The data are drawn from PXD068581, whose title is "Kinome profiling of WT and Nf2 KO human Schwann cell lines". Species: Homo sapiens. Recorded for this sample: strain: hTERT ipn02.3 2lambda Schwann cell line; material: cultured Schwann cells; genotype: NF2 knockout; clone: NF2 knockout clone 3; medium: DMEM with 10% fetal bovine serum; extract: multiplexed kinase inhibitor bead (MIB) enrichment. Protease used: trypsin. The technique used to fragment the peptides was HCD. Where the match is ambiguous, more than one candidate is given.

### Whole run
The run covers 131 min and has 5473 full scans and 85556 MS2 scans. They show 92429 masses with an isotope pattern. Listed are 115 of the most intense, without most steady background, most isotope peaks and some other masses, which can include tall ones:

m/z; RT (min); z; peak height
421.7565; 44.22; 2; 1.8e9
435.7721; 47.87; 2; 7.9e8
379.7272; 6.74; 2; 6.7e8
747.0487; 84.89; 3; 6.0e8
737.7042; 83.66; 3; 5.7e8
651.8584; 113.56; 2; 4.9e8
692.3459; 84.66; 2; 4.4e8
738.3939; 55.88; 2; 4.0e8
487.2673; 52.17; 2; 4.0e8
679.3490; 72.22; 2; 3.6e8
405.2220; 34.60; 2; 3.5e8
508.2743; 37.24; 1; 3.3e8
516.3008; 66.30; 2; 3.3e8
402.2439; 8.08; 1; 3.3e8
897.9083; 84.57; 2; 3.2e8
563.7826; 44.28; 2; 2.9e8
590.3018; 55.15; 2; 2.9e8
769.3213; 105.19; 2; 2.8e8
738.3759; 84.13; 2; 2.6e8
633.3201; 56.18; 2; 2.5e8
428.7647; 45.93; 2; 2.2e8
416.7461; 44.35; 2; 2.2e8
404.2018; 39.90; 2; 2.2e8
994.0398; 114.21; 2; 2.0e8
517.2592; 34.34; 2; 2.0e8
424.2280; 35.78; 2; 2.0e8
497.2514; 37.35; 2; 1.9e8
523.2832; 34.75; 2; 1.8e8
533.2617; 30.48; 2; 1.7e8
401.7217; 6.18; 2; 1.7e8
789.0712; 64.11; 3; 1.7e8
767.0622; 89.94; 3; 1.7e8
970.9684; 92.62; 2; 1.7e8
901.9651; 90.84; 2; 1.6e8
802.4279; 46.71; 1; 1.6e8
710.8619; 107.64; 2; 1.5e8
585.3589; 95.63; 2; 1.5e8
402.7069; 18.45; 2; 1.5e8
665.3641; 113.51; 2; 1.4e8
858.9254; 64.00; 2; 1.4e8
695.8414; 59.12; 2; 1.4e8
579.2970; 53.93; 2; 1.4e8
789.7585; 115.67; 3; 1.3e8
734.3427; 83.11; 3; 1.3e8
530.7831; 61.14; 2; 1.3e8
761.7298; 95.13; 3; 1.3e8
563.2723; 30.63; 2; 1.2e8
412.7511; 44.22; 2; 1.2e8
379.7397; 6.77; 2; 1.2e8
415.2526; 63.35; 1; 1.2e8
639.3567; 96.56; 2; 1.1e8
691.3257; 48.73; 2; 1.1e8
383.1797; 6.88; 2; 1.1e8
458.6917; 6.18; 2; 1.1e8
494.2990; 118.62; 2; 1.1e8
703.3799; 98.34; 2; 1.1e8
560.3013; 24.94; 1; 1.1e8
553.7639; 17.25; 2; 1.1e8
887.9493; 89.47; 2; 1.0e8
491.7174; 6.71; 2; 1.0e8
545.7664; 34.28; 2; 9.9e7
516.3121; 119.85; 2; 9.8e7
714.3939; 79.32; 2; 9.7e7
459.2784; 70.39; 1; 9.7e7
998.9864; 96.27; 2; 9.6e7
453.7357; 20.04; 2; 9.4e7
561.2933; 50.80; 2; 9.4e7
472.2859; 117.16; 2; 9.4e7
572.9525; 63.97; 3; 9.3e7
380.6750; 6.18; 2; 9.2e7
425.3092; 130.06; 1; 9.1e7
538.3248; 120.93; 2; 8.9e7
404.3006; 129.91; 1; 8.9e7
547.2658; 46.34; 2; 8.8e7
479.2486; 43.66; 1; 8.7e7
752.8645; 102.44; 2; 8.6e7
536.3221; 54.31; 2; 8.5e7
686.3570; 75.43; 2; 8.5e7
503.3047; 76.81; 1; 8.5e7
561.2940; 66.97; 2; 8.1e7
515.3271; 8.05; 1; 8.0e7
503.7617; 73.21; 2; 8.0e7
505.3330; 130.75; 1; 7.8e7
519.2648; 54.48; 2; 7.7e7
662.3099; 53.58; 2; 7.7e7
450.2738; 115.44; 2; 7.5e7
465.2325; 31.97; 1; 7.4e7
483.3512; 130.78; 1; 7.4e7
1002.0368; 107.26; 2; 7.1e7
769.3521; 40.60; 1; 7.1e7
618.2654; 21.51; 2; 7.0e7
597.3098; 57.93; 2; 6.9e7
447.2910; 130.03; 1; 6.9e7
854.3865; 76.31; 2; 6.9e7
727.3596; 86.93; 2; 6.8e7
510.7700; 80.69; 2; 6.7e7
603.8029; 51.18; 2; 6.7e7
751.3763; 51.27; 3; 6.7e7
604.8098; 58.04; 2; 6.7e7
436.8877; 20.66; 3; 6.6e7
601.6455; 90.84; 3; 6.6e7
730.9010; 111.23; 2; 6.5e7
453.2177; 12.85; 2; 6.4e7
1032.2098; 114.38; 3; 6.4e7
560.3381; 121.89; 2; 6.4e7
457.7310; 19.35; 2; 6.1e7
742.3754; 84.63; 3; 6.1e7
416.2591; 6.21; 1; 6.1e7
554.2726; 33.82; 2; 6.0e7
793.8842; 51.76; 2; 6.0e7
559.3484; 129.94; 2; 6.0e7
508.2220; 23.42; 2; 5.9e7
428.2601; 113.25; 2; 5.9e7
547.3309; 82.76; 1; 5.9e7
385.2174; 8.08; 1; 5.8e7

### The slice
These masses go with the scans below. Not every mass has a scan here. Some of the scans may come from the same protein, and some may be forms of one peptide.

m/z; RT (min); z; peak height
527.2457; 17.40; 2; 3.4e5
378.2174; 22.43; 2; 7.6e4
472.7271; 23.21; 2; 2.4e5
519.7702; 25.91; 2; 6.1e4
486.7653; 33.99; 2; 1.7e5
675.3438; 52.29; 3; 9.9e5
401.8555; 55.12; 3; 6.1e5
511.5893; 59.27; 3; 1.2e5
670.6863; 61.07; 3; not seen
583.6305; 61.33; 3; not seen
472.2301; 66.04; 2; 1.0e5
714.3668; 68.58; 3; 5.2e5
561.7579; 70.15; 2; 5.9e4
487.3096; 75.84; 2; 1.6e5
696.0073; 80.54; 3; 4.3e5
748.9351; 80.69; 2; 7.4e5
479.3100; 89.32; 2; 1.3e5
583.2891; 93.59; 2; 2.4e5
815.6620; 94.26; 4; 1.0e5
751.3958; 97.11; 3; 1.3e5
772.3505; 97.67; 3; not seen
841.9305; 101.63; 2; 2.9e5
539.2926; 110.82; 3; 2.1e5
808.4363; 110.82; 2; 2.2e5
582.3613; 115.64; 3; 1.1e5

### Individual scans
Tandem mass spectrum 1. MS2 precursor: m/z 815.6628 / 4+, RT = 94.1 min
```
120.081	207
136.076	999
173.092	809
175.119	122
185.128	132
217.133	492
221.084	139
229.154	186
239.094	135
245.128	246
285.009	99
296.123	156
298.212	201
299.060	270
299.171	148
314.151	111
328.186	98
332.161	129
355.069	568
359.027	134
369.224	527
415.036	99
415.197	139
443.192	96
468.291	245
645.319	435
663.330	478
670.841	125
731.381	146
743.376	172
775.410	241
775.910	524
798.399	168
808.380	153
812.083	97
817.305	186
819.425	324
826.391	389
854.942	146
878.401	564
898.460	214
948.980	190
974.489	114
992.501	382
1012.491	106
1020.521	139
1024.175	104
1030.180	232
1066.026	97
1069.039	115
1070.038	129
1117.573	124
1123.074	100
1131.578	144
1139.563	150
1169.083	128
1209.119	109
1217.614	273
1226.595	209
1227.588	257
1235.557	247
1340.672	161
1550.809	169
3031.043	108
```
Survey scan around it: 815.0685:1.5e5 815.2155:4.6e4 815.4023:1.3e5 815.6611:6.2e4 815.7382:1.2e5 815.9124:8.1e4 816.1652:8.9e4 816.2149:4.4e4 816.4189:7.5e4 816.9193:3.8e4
Possible identities: {"LAAELYRESPFSTSASPLLSGSQHFDVPPR": "60%"}
Ion assignments: 120.081 is imm(F), 136.076 is imm(Y), 175.119 is y1, 185.128 is b2, 369.224 is y3, 468.291 is y4, 775.410 is y14(2+), 1139.563 is y10, 1226.595 is y11

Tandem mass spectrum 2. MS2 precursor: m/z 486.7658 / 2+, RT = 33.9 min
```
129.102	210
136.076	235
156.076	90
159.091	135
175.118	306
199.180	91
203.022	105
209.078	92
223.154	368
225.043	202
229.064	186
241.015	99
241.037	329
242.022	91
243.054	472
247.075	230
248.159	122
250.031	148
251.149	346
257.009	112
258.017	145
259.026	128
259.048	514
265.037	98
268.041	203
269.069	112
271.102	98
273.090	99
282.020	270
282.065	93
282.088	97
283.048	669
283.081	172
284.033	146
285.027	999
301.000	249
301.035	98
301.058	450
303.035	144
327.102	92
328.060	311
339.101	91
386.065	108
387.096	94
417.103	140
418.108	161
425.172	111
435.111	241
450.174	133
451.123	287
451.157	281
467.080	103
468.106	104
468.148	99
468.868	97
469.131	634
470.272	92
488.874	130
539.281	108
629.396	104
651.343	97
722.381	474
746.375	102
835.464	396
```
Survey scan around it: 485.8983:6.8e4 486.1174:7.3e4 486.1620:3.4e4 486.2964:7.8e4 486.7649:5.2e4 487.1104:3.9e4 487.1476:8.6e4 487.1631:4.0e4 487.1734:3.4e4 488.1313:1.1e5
Possible identities: {"HLAAELYR": "98%"}
Ion assignments: 136.076 is imm(Y), 175.118 is y1, 223.154 is a2, 251.149 is b2, 651.343 is y5, 722.381 is y6, 835.464 is y7

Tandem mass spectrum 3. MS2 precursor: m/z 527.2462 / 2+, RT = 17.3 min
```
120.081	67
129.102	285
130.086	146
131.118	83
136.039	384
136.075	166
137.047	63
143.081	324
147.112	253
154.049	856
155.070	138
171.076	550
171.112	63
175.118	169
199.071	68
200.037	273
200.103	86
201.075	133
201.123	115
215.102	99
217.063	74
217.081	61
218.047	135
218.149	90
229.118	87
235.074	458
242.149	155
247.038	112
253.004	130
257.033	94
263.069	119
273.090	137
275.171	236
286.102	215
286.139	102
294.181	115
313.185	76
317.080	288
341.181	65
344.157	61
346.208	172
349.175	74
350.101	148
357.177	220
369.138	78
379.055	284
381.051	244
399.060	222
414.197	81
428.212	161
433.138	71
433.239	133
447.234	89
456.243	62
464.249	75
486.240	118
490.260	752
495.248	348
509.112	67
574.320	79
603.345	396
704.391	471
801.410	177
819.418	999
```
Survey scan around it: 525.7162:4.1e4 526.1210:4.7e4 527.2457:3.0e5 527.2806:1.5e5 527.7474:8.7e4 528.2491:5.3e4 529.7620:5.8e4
Possible identities: {"SM[+15.9949]DTLGSAGAK": "99%"}
Ion assignments: 129.102 is y1-18, 130.086 is y1-17, 147.112 is y1, 171.076 is b2-64, 200.103 is int AGA, 201.123 is y2-17, 217.063 is b2-18, 218.149 is y2, 235.074 is b2, 275.171 is y3, 286.102 is b3-64, 346.208 is y4, 350.101 is b3, 433.138 is b4-18, 433.239 is y5, 490.260 is y6, 495.248 is parent-64(2+), 603.345 is y7, 704.391 is y8, 801.410 is y9-18, 819.418 is y9

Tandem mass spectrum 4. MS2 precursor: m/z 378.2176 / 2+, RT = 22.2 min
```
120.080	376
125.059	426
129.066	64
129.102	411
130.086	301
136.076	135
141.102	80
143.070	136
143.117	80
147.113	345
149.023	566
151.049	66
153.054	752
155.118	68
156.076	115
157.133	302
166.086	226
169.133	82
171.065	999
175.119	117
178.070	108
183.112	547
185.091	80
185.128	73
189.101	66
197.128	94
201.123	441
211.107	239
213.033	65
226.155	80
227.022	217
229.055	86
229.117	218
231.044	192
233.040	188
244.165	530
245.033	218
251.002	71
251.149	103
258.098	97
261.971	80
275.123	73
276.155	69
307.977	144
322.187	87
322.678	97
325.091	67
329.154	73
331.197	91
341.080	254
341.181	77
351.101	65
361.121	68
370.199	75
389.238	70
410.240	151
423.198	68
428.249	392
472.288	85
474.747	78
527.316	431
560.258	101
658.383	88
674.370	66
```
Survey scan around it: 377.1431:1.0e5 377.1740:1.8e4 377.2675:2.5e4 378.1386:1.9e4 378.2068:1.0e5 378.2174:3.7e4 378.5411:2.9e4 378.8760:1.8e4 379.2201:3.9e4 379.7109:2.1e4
Possible identities: {"VEVPSPK": "98%"}
Ion assignments: 129.102 is y1-18, 130.086 is y1-17, 147.113 is y1, 201.123 is a2, 211.107 is b2-18, 226.155 is y2-18, 229.117 is b2, 244.165 is y2, 331.197 is y3, 410.240 is y4-18, 428.249 is y4, 527.316 is y5

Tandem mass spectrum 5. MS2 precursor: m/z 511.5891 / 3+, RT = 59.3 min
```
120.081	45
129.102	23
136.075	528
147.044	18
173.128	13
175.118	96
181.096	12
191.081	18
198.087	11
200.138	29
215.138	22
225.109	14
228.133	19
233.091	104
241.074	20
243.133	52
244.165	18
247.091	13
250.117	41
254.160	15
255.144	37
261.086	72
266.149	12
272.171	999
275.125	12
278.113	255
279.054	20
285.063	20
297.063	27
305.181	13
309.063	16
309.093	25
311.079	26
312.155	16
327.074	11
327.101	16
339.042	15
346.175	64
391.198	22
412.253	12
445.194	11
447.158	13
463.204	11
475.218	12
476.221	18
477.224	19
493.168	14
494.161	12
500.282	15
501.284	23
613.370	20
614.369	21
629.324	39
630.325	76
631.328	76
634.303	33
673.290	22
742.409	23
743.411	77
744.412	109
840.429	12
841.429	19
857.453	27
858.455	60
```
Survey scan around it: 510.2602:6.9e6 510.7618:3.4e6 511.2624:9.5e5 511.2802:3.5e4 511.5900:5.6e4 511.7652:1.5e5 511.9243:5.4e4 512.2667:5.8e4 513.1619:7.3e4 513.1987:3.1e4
Possible identities: unknown

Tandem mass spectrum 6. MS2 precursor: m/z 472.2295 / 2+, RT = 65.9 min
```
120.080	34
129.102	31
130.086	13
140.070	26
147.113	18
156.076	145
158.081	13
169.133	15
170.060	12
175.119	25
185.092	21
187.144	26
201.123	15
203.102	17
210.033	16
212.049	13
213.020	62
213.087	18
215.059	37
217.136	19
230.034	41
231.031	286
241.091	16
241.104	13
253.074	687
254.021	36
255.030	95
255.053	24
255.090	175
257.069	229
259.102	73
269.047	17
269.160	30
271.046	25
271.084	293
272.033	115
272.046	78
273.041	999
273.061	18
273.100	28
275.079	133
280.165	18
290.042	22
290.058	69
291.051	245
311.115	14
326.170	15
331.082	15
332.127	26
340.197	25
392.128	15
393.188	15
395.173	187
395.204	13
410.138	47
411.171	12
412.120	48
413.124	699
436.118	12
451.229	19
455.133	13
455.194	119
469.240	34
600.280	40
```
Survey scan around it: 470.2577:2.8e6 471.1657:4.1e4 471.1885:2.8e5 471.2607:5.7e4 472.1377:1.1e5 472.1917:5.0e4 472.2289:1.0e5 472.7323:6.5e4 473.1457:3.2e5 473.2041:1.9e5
Possible identities: {"ETLMEALH": "85%"}
Ion assignments: 156.076 is y1, 203.102 is a2, 213.087 is b2-18, 269.160 is y2, 326.170 is b3-18, 340.197 is y3, 451.229 is y4-18, 469.240 is y4, 600.280 is y5

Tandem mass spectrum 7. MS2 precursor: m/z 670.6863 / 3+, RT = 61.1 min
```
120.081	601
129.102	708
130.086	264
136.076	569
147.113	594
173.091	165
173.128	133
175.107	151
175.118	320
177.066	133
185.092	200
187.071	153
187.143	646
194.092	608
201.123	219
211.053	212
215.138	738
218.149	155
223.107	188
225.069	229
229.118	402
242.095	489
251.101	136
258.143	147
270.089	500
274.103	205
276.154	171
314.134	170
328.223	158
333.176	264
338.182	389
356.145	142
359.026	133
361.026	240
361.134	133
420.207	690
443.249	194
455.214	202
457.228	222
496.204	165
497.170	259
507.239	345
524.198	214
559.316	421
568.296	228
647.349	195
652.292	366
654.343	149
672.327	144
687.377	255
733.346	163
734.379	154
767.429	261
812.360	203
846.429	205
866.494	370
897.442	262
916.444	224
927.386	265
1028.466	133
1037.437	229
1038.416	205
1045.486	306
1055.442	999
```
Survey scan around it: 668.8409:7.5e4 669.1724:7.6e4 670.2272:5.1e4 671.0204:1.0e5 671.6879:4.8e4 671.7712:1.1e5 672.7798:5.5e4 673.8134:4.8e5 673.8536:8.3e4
Possible identities: {"AKPEEVLVVENDQGEVVR": "90%"}
Ion assignments: 175.118 is y1, 559.316 is y5, 654.343 is b6, 687.377 is y6, 767.429 is b7, 866.494 is b8, 897.442 is y16-17(2+), 916.444 is y8, 1028.466 is y9-17, 1045.486 is y9

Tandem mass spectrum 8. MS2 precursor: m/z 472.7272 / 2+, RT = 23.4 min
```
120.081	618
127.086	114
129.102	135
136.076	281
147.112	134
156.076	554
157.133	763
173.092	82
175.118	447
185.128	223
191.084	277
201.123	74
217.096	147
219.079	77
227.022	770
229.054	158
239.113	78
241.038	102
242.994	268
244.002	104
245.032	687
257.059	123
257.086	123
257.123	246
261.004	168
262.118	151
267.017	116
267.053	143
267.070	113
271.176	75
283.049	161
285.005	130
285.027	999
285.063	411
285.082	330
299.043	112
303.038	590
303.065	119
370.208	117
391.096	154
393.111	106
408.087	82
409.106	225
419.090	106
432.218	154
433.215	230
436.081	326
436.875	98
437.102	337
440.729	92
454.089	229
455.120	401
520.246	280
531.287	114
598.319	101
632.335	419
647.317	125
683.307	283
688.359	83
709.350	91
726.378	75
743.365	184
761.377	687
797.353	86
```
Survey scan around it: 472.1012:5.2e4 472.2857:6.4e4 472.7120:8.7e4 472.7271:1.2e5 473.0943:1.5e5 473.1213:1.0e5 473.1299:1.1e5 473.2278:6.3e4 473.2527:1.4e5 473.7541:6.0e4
Possible identities: {"M[+15.9949]AQEVLTH": "80%"}
Ion assignments: 156.076 is y1, 191.084 is a2, 219.079 is b2, 239.113 is y2-18, 257.123 is y2, 370.208 is y3, 440.729 is parent-64(2+), 598.319 is y5, 709.350 is y6-17, 726.378 is y6

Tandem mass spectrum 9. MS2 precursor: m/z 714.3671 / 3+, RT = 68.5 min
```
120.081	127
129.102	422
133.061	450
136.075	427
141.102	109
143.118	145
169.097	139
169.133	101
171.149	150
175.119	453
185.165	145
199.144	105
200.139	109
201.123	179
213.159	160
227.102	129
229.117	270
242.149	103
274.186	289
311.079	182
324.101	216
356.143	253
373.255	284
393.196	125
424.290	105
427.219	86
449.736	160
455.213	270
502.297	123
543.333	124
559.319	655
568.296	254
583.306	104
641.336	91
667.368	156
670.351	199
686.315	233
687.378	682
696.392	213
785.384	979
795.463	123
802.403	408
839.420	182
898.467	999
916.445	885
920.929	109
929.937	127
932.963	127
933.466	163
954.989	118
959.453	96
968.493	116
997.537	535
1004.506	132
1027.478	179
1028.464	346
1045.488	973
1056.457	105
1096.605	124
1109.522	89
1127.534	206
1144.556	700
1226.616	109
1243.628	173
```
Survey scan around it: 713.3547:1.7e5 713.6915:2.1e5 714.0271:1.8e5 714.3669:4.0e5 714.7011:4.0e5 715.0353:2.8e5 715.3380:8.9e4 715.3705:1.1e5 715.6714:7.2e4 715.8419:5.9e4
Compared with scan 7, the neutral mass is about 131.04 Da heavier. The peaks in common include scan 7's y1, y5, y6, y8 and y9. Shifted by that mass: that scan's b6 to 785.384 (b7 here), b7 to 898.467 (b8 here), b8 to 997.537 (b9 here).
Possible identities: {"MAKPEEVLVVENDQGEVVR": "99%"}
Ion assignments: 171.149 is int VV-28, 175.119 is y1, 185.165 is int VL-28, 199.144 is int VV, 200.139 is int AK, 201.123 is int EV-28, 213.159 is int VL, 227.102 is int PE, 229.117 is int EV, 274.186 is y2, 356.143 is int PEE, 373.255 is y3, 393.196 is b7(2+), 449.736 is b8(2+), 455.213 is int PEEV, 502.297 is y4, 559.319 is y5, 568.296 is int PEEVL, 667.368 is int PEEVLV, 670.351 is b12(2+), 686.315 is b6, 687.378 is y6, 785.384 is b7, 802.403 is y7, 898.467 is b8, 916.445 is y8, 997.537 is b9, 1027.478 is y9-18, 1028.464 is y9-17, 1045.488 is y9, 1096.605 is b10, 1127.534 is y10-17, 1144.556 is y10, 1243.628 is y11

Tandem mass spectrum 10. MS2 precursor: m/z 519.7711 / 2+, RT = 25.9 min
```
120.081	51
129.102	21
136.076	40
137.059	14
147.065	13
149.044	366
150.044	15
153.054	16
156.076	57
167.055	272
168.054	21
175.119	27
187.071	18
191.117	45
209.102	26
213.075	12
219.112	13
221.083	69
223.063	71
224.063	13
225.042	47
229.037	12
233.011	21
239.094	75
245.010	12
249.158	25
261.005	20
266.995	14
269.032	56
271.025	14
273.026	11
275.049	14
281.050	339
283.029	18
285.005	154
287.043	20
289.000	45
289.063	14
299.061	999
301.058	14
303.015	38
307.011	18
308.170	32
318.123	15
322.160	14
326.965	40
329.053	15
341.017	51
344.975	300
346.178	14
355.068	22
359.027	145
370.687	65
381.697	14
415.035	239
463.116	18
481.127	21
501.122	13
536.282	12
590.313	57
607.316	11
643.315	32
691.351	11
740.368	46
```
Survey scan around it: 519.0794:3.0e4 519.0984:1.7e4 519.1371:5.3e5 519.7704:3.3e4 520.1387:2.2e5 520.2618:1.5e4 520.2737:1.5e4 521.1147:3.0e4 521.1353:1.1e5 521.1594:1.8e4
Possible identities: {"LYAHEVVAH": "35%"}
Ion assignments: 136.076 is imm(Y), 156.076 is y1, 209.102 is y2-18, 249.158 is a2, 308.170 is y3-18, 346.178 is y6(2+), 381.697 is y7(2+), 536.282 is y5-18, 691.351 is y6

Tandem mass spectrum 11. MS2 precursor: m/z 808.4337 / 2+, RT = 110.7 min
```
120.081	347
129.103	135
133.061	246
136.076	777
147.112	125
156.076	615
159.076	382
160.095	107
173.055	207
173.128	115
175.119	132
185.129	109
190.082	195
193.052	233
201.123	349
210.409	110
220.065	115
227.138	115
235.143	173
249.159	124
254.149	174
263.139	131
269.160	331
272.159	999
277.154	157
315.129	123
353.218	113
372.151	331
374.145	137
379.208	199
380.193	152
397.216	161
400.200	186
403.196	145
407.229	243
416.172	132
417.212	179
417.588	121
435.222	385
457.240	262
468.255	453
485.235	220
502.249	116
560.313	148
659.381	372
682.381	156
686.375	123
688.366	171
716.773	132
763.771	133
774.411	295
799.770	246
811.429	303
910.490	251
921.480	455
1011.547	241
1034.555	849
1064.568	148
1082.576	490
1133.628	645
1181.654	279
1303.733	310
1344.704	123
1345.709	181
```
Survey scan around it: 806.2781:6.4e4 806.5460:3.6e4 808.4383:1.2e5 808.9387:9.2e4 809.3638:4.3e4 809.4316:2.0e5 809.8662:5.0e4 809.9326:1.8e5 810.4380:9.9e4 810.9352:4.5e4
Possible identities: {"SAIYVATVETLAQLH": "99%"}
Ion assignments: 136.076 is imm(Y), 156.076 is y1, 159.076 is b2, 173.128 is int TV-28, 185.129 is int AI, 201.123 is int TV, 235.143 is int YV-28, 249.159 is int IY-28, 254.149 is b3-18, 263.139 is int YV, 269.160 is y2, 272.159 is b3, 277.154 is int IY, 379.208 is y3-18, 380.193 is y3-17, 397.216 is y3, 407.229 is a4, 417.212 is b4-18, 435.222 is b4, 468.255 is y4, 682.381 is y6, 688.366 is b7-18, 811.429 is y7, 910.490 is y8, 1011.547 is y9, 1064.568 is y10-18, 1082.576 is y10, 1181.654 is y11, 1344.704 is y12, 1345.709 is y12 iso1

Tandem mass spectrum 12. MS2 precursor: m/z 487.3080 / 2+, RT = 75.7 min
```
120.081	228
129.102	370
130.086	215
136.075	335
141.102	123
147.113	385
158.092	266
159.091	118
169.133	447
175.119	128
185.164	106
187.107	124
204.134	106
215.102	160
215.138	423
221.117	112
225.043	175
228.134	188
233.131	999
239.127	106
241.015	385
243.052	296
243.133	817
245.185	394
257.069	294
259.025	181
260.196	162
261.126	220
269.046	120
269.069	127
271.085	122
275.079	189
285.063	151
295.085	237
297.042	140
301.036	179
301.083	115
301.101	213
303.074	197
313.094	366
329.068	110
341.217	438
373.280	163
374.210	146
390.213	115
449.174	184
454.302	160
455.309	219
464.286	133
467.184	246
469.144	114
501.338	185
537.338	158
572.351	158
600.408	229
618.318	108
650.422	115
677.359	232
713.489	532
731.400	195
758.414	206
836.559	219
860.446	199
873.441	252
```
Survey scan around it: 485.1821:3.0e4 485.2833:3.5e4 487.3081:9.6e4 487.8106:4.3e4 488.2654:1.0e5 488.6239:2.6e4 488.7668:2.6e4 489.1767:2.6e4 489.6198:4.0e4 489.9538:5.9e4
Possible identities: {"M[+15.9949]ILVQILK": "99%"}
Ion assignments: 129.102 is y1-18, 130.086 is y1-17, 147.113 is y1, 233.131 is a2, 260.196 is y2, 261.126 is b2, 341.217 is int LVQ, 373.280 is y3, 374.210 is b3, 454.302 is int ILVQ, 455.309 is parent-64(2+), 501.338 is y4, 537.338 is b5-64, 600.408 is y5, 650.422 is b6-64, 713.489 is y6

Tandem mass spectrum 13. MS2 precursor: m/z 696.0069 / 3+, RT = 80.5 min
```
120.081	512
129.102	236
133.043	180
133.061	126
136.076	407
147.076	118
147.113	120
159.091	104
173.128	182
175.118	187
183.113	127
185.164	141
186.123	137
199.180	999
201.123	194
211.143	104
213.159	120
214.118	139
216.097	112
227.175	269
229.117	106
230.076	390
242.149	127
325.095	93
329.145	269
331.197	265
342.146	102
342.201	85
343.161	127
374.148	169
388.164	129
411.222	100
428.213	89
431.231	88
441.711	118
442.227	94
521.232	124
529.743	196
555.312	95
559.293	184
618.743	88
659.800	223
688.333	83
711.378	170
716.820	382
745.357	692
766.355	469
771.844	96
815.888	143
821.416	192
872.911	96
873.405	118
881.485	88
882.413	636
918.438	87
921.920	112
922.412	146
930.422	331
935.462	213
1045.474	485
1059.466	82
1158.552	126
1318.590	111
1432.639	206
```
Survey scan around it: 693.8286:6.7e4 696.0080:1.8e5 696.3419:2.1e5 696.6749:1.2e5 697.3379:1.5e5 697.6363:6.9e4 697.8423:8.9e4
Possible identities: {"LLDNVVNC[+57.0215]LYHGEGAQQR": "99%"}
Ion assignments: 133.043 is imm(C(cam)), 136.076 is imm(Y), 175.118 is y1, 186.123 is int NV-28, 199.180 is a2, 201.123 is int LD-28, 214.118 is int NV, 227.175 is b2, 229.117 is int LD, 230.076 is int DN, 329.145 is int DNV, 342.201 is b3, 343.161 is int LDN, 374.148 is int VNC[+57.0215], 388.164 is int NC[+57.0215]L, 428.213 is int DNVV, 431.231 is y3, 441.711 is y8(2+), 442.227 is int LDNV, 555.312 is b5, 559.293 is y5, 659.800 is y11(2+), 688.333 is y6, 716.820 is y12(2+), 745.357 is y7, 766.355 is y13(2+), 815.888 is y14(2+), 872.911 is y15(2+), 882.413 is y8, 930.422 is y16(2+), 1045.474 is y9, 1158.552 is y10, 1318.590 is y11, 1432.639 is y12

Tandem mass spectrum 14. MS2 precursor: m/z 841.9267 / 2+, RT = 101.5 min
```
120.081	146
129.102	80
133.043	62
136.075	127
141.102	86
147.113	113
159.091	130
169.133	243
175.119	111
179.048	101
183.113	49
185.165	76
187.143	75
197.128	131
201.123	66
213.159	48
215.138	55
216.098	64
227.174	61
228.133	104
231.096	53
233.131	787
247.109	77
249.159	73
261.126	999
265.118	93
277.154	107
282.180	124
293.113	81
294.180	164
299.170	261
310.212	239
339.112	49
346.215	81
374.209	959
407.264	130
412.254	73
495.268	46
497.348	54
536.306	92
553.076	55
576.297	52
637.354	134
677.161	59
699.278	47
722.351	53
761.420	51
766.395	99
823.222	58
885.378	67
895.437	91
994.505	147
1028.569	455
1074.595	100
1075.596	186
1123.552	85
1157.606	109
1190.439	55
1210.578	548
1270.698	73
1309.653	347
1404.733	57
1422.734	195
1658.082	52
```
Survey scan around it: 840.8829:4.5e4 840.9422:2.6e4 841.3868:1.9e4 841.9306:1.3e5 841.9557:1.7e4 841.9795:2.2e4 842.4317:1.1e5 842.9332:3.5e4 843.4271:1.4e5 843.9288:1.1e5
Possible identities: {"M[+15.9949]LLVSEVEETEIFK": "99%"}
Ion assignments: 120.081 is imm(F), 129.102 is y1-18, 147.113 is y1, 185.165 is int LV-28, 197.128 is b2-64, 213.159 is int LV, 227.174 is int LL, 231.096 is int ET, 233.131 is a2, 261.126 is b2, 277.154 is y2-17, 294.180 is y2, 310.212 is b3-64, 346.215 is a3, 374.209 is b3, 407.264 is y3, 536.306 is y4, 637.354 is y5, 766.395 is y6, 895.437 is y7, 994.505 is y8, 1123.552 is y9, 1210.578 is y10, 1309.653 is y11, 1404.733 is y12-18, 1422.734 is y12

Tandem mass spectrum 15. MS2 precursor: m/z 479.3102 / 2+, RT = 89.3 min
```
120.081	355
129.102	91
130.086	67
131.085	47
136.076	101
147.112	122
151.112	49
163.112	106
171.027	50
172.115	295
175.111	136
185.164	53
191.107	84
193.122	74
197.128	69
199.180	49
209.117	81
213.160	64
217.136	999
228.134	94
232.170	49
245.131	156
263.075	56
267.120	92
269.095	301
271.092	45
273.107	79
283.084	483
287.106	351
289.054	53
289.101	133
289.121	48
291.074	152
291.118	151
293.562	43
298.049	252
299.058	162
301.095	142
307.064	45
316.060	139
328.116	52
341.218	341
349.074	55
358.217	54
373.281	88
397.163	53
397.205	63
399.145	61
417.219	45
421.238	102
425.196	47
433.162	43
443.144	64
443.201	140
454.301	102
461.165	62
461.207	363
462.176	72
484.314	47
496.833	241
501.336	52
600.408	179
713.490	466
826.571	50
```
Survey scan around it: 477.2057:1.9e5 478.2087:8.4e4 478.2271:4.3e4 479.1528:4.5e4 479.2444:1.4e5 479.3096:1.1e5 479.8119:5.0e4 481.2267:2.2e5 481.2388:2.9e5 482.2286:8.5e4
Relative to scan 12, this peptide measures about 16.00 Da lighter. The peaks in common include that scan's y1, y3, y4, y5 and y6. Moved by the same mass: scan 12's b2 to 245.131, b3 to 358.217.
Possible identities: {"MILVQILK": "99%"}
Ion assignments: 129.102 is y1-18, 130.086 is y1-17, 147.112 is y1, 217.136 is a2, 245.131 is b2, 341.218 is int LVQ, 358.217 is b3, 373.281 is y3, 454.301 is int ILVQ, 484.314 is y4-17, 501.336 is y4, 600.408 is y5, 713.490 is y6, 826.571 is y7

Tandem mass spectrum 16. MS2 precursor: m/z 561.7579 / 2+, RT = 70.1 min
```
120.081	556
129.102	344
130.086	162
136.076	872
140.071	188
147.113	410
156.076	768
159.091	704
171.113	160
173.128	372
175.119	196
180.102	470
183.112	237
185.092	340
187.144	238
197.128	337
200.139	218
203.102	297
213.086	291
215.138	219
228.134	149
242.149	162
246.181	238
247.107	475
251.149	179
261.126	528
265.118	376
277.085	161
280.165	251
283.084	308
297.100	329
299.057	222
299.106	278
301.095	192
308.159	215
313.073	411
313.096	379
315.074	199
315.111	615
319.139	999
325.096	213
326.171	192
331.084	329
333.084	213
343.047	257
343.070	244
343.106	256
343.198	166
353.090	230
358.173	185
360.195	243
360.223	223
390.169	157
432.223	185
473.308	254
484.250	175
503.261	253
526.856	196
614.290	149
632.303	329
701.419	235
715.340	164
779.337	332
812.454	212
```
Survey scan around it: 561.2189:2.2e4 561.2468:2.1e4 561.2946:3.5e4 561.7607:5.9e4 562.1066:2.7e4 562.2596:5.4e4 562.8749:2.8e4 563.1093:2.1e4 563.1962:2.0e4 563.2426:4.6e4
Possible identities: {"ETLM[+15.9949]EALHY": "99%"}
Ion assignments: 136.076 is imm(Y), 203.102 is a2, 213.086 is b2-18, 319.139 is y2, 326.171 is b3-18, 358.173 is y6-64(2+), 390.169 is y6(2+), 432.223 is y3, 503.261 is y4, 614.290 is y5-18, 632.303 is y5, 715.340 is y6-64, 779.337 is y6

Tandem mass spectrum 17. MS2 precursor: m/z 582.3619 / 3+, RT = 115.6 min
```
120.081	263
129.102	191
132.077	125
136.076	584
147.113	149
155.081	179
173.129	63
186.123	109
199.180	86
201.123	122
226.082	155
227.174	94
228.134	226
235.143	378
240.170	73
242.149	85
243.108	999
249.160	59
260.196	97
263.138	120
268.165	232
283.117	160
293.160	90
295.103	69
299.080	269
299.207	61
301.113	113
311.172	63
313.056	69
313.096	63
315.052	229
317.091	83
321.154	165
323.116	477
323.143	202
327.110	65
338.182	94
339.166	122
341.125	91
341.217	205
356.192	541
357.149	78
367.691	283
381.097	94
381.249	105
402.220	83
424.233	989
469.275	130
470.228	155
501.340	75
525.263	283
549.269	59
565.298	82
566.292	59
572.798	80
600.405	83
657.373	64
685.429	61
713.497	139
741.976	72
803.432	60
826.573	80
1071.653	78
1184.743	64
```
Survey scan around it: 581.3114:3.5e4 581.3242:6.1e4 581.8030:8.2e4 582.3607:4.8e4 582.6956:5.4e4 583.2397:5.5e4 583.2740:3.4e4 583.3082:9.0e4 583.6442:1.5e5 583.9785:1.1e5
Relative to scan 15, this peptide measures about 787.46 Da heavier. Recurring here: scan 15's y1, y4, y5, y6 and y7.
Possible identities: {"VYIGKLNMILVQILK": "99%"}
Ion assignments: 129.102 is y1-18, 136.076 is imm(Y), 147.113 is y1, 235.143 is a2, 260.196 is y2, 263.138 is b2, 501.340 is y4, 600.405 is y5, 685.429 is y12(2+), 713.497 is y6, 741.976 is y13(2+), 826.573 is y7, 1071.653 is y9, 1184.743 is y10

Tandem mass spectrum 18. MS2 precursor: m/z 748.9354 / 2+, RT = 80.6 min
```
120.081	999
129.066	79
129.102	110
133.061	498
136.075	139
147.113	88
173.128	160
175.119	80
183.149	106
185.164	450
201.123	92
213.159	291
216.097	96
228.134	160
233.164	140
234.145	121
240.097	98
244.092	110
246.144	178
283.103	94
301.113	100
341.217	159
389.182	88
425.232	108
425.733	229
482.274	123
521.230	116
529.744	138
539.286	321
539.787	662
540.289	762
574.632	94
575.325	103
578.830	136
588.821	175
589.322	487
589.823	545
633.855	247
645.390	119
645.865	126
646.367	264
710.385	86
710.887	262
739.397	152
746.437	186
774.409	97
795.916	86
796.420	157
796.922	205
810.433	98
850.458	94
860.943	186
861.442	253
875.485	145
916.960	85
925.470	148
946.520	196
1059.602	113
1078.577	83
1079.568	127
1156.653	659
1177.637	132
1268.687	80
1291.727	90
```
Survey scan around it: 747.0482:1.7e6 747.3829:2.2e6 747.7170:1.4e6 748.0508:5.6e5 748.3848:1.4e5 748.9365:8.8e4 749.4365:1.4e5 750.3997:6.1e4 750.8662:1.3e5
Possible identities: {"IVQPLAETGLQLSK": "99%"}
Ion assignments: 129.102 is y1-18, 147.113 is y1, 185.164 is a2, 213.159 is b2, 234.145 is y2, 341.217 is b3, 578.830 is y11(2+), 633.855 is y12-18(2+), 645.390 is y6, 746.437 is y7, 875.485 is y8, 946.520 is y9, 1059.602 is y10, 1156.653 is y11

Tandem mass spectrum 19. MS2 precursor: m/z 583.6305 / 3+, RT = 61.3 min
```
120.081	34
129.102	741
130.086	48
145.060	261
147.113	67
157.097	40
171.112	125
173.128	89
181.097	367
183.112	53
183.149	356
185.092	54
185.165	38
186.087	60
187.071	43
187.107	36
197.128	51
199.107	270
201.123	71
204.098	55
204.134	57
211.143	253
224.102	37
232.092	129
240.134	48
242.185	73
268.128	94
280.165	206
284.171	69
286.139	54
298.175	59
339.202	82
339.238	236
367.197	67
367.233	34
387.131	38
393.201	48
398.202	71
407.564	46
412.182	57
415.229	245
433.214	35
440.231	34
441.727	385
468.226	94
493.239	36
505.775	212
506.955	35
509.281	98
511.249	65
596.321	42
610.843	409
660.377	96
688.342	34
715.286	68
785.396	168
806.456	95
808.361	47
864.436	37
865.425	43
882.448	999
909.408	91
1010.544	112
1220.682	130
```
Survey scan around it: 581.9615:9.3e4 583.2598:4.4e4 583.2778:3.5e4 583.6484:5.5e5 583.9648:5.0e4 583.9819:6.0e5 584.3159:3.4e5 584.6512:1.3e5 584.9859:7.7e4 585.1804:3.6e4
Possible identities: {"PGATGESDLAEVLPQHK": "50%"}
Ion assignments: 129.102 is y1-18, 130.086 is y1-17, 147.113 is y1, 284.171 is y2, 509.281 is y4, 715.286 is b8

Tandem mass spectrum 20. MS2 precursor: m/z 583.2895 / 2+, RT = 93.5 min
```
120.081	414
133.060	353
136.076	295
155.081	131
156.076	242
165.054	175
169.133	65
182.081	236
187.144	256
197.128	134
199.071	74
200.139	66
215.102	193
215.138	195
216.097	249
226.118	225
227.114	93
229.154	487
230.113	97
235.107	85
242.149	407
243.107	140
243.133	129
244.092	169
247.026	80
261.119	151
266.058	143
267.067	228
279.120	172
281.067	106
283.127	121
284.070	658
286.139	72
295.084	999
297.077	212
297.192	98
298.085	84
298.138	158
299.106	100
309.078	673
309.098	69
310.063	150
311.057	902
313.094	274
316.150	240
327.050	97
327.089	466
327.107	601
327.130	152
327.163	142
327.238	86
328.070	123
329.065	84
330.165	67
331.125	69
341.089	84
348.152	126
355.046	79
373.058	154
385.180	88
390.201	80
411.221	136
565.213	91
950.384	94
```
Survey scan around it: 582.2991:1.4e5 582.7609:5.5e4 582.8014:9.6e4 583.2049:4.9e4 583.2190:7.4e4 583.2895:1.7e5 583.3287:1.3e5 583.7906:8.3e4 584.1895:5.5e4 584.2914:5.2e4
Possible identities: {"VDTILEFSQN": "80%"}
Ion assignments: 120.081 is imm(F), 133.060 is y1, 215.102 is b2, 243.107 is y2-18, 244.092 is y2-17, 261.119 is y2, 298.138 is b3-18, 316.150 is b3, 331.125 is y3-17, 348.152 is y3, 411.221 is b4-18

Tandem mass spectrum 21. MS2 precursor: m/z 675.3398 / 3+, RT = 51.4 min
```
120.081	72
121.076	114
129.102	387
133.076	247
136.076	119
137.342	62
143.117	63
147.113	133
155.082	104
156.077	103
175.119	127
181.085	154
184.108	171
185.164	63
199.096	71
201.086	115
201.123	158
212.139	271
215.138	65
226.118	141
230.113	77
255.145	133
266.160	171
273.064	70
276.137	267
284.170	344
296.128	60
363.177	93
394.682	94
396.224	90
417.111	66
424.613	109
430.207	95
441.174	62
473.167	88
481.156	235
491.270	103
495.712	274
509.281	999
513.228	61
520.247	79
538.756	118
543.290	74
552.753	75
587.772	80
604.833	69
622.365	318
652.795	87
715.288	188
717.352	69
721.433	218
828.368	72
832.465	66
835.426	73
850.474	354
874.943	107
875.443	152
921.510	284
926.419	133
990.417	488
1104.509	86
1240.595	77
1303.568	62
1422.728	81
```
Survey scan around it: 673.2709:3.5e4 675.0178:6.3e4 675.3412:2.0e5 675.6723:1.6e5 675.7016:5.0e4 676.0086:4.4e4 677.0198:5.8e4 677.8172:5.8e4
Possible identities: {"M[+15.9949]KPGATGESDLAEVLPQHK": "99%"}
Ion assignments: 129.102 is y1-18, 147.113 is y1, 155.082 is int PG, 201.086 is int AE, 212.139 is b2-64, 226.118 is int PQ, 230.113 is int GAT, 255.145 is y4(2+), 266.160 is y2-18, 276.137 is b2, 284.170 is y2, 363.177 is int PQH, 394.682 is b8(2+), 430.207 is b4, 491.270 is y4-18, 495.712 is b10(2+), 509.281 is y4, 513.228 is int PGATGE, 587.772 is b12(2+), 622.365 is y5, 721.433 is y6, 832.465 is y7-18, 850.474 is y7, 874.943 is y17(2+), 875.443 is y17(2+) iso1, 921.510 is y8, 926.419 is b10-64, 990.417 is b10, 1303.568 is b13, 1422.728 is y13

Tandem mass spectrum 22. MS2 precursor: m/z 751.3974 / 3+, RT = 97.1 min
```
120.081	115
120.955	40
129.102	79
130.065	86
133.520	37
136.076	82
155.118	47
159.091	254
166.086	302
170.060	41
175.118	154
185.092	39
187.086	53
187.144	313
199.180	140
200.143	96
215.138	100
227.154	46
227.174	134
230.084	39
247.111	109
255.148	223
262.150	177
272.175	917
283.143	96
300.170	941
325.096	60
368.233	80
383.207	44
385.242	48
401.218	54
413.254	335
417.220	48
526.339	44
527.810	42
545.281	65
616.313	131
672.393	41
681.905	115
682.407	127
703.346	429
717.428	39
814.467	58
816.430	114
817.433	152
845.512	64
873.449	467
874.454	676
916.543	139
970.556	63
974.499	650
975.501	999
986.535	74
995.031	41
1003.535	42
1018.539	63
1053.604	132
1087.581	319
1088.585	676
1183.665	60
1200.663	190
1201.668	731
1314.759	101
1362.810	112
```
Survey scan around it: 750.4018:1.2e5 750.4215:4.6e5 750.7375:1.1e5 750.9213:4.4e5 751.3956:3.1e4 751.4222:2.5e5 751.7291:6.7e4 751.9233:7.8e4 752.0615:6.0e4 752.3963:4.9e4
Possible identities: {"VM[+15.9949]ENSQNAPLVHATLETLLR": "75%"}
Ion assignments: 175.118 is y1, 247.111 is b2, 681.905 is y12(2+), 682.407 is y12(2+) iso1, 717.428 is y13(2+), 845.512 is y7, 916.543 is y8, 995.031 is y18-17(2+), 1003.535 is y18(2+), 1053.604 is y9, 1362.810 is y12

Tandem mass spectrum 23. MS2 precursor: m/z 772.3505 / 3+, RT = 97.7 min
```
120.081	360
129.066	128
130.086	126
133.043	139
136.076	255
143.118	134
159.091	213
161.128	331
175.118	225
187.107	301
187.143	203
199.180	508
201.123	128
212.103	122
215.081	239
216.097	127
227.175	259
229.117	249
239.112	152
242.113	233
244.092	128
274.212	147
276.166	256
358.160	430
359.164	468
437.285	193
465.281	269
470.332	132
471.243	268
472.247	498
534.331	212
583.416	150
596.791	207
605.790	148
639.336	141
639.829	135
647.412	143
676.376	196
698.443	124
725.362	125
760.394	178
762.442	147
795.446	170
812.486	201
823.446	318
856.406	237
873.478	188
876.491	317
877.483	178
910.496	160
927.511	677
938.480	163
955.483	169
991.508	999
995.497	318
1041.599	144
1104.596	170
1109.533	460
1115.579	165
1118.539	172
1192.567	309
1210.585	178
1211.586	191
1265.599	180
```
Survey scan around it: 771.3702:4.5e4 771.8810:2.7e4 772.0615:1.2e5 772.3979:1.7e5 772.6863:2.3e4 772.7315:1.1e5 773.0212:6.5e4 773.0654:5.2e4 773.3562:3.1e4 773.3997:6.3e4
Possible identities: {"C[+57.0215]SDTSVIGTEFYVMEHVQGR": "85%"}
Ion assignments: 120.081 is imm(F), 133.043 is a1, 136.076 is imm(Y), 175.118 is y1, 725.362 is y6, 856.406 is y7, 955.483 is y8, 1118.539 is y9, 1265.599 is y10

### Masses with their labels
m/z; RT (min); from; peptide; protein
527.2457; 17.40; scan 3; SM[+15.9949]DTLGSAGAK; ACAD11
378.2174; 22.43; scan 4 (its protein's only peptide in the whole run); VEVPSPK; ENKUR (rests on one peptide)
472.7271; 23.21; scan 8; M[+15.9949]AQEVLTH (uncertain); XPO1, if the peptide is right
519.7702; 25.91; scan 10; LYAHEVVAH (only a guess); ACAD11, if the peptide is right
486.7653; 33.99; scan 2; HLAAELYR; XPO1
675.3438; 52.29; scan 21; M[+15.9949]KPGATGESDLAEVLPQHK; ACAD11
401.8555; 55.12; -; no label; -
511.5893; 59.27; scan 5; no label; -
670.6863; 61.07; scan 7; AKPEEVLVVENDQGEVVR; XPO1
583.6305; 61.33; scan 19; PGATGESDLAEVLPQHK (uncertain); ACAD11, if the peptide is right
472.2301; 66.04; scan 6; ETLMEALH; XPO1
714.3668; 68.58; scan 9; MAKPEEVLVVENDQGEVVR; XPO1
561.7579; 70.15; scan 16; ETLM[+15.9949]EALHY; XPO1
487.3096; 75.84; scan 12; M[+15.9949]ILVQILK; XPO1
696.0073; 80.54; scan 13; LLDNVVNC[+57.0215]LYHGEGAQQR; XPO1
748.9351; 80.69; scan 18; IVQPLAETGLQLSK; ACAD11
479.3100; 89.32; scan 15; MILVQILK; XPO1
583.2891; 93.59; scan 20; VDTILEFSQN (uncertain); XPO1, if the peptide is right
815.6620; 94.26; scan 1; LAAELYRESPFSTSASPLLSGSQHFDVPPR (uncertain); XPO1, if the peptide is right
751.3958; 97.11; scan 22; VM[+15.9949]ENSQNAPLVHATLETLLR (uncertain); XPO1, if the peptide is right
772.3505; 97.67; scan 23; C[+57.0215]SDTSVIGTEFYVMEHVQGR; ACAD11
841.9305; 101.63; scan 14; M[+15.9949]LLVSEVEETEIFK; XPO1
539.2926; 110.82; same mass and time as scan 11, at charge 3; SAIYVATVETLAQLH; ACAD11
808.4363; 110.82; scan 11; SAIYVATVETLAQLH; ACAD11
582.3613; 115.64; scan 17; VYIGKLNMILVQILK; XPO1

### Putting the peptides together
- Scans 2, 6, 7, 9, 12, 13, 14, 15, 16 and 17: 9 peptides of Exportin-1 (XPO1, O14980). These scans cover residues 27-44, 125-139, 345-367, 375-382 and 424-442 of its 1071 residues. Scans 1, 8, 20 and 22 may belong here too.
- Scans 3, 11, 18, 21 and 23: 5 peptides of Acyl-CoA dehydrogenase family member 11 (ACAD11, Q709F0). These scans cover residues 1-19, 108-127, 143-157, 343-356 and 694-704 of its 780 residues. Scans 10 and 19 may belong here too.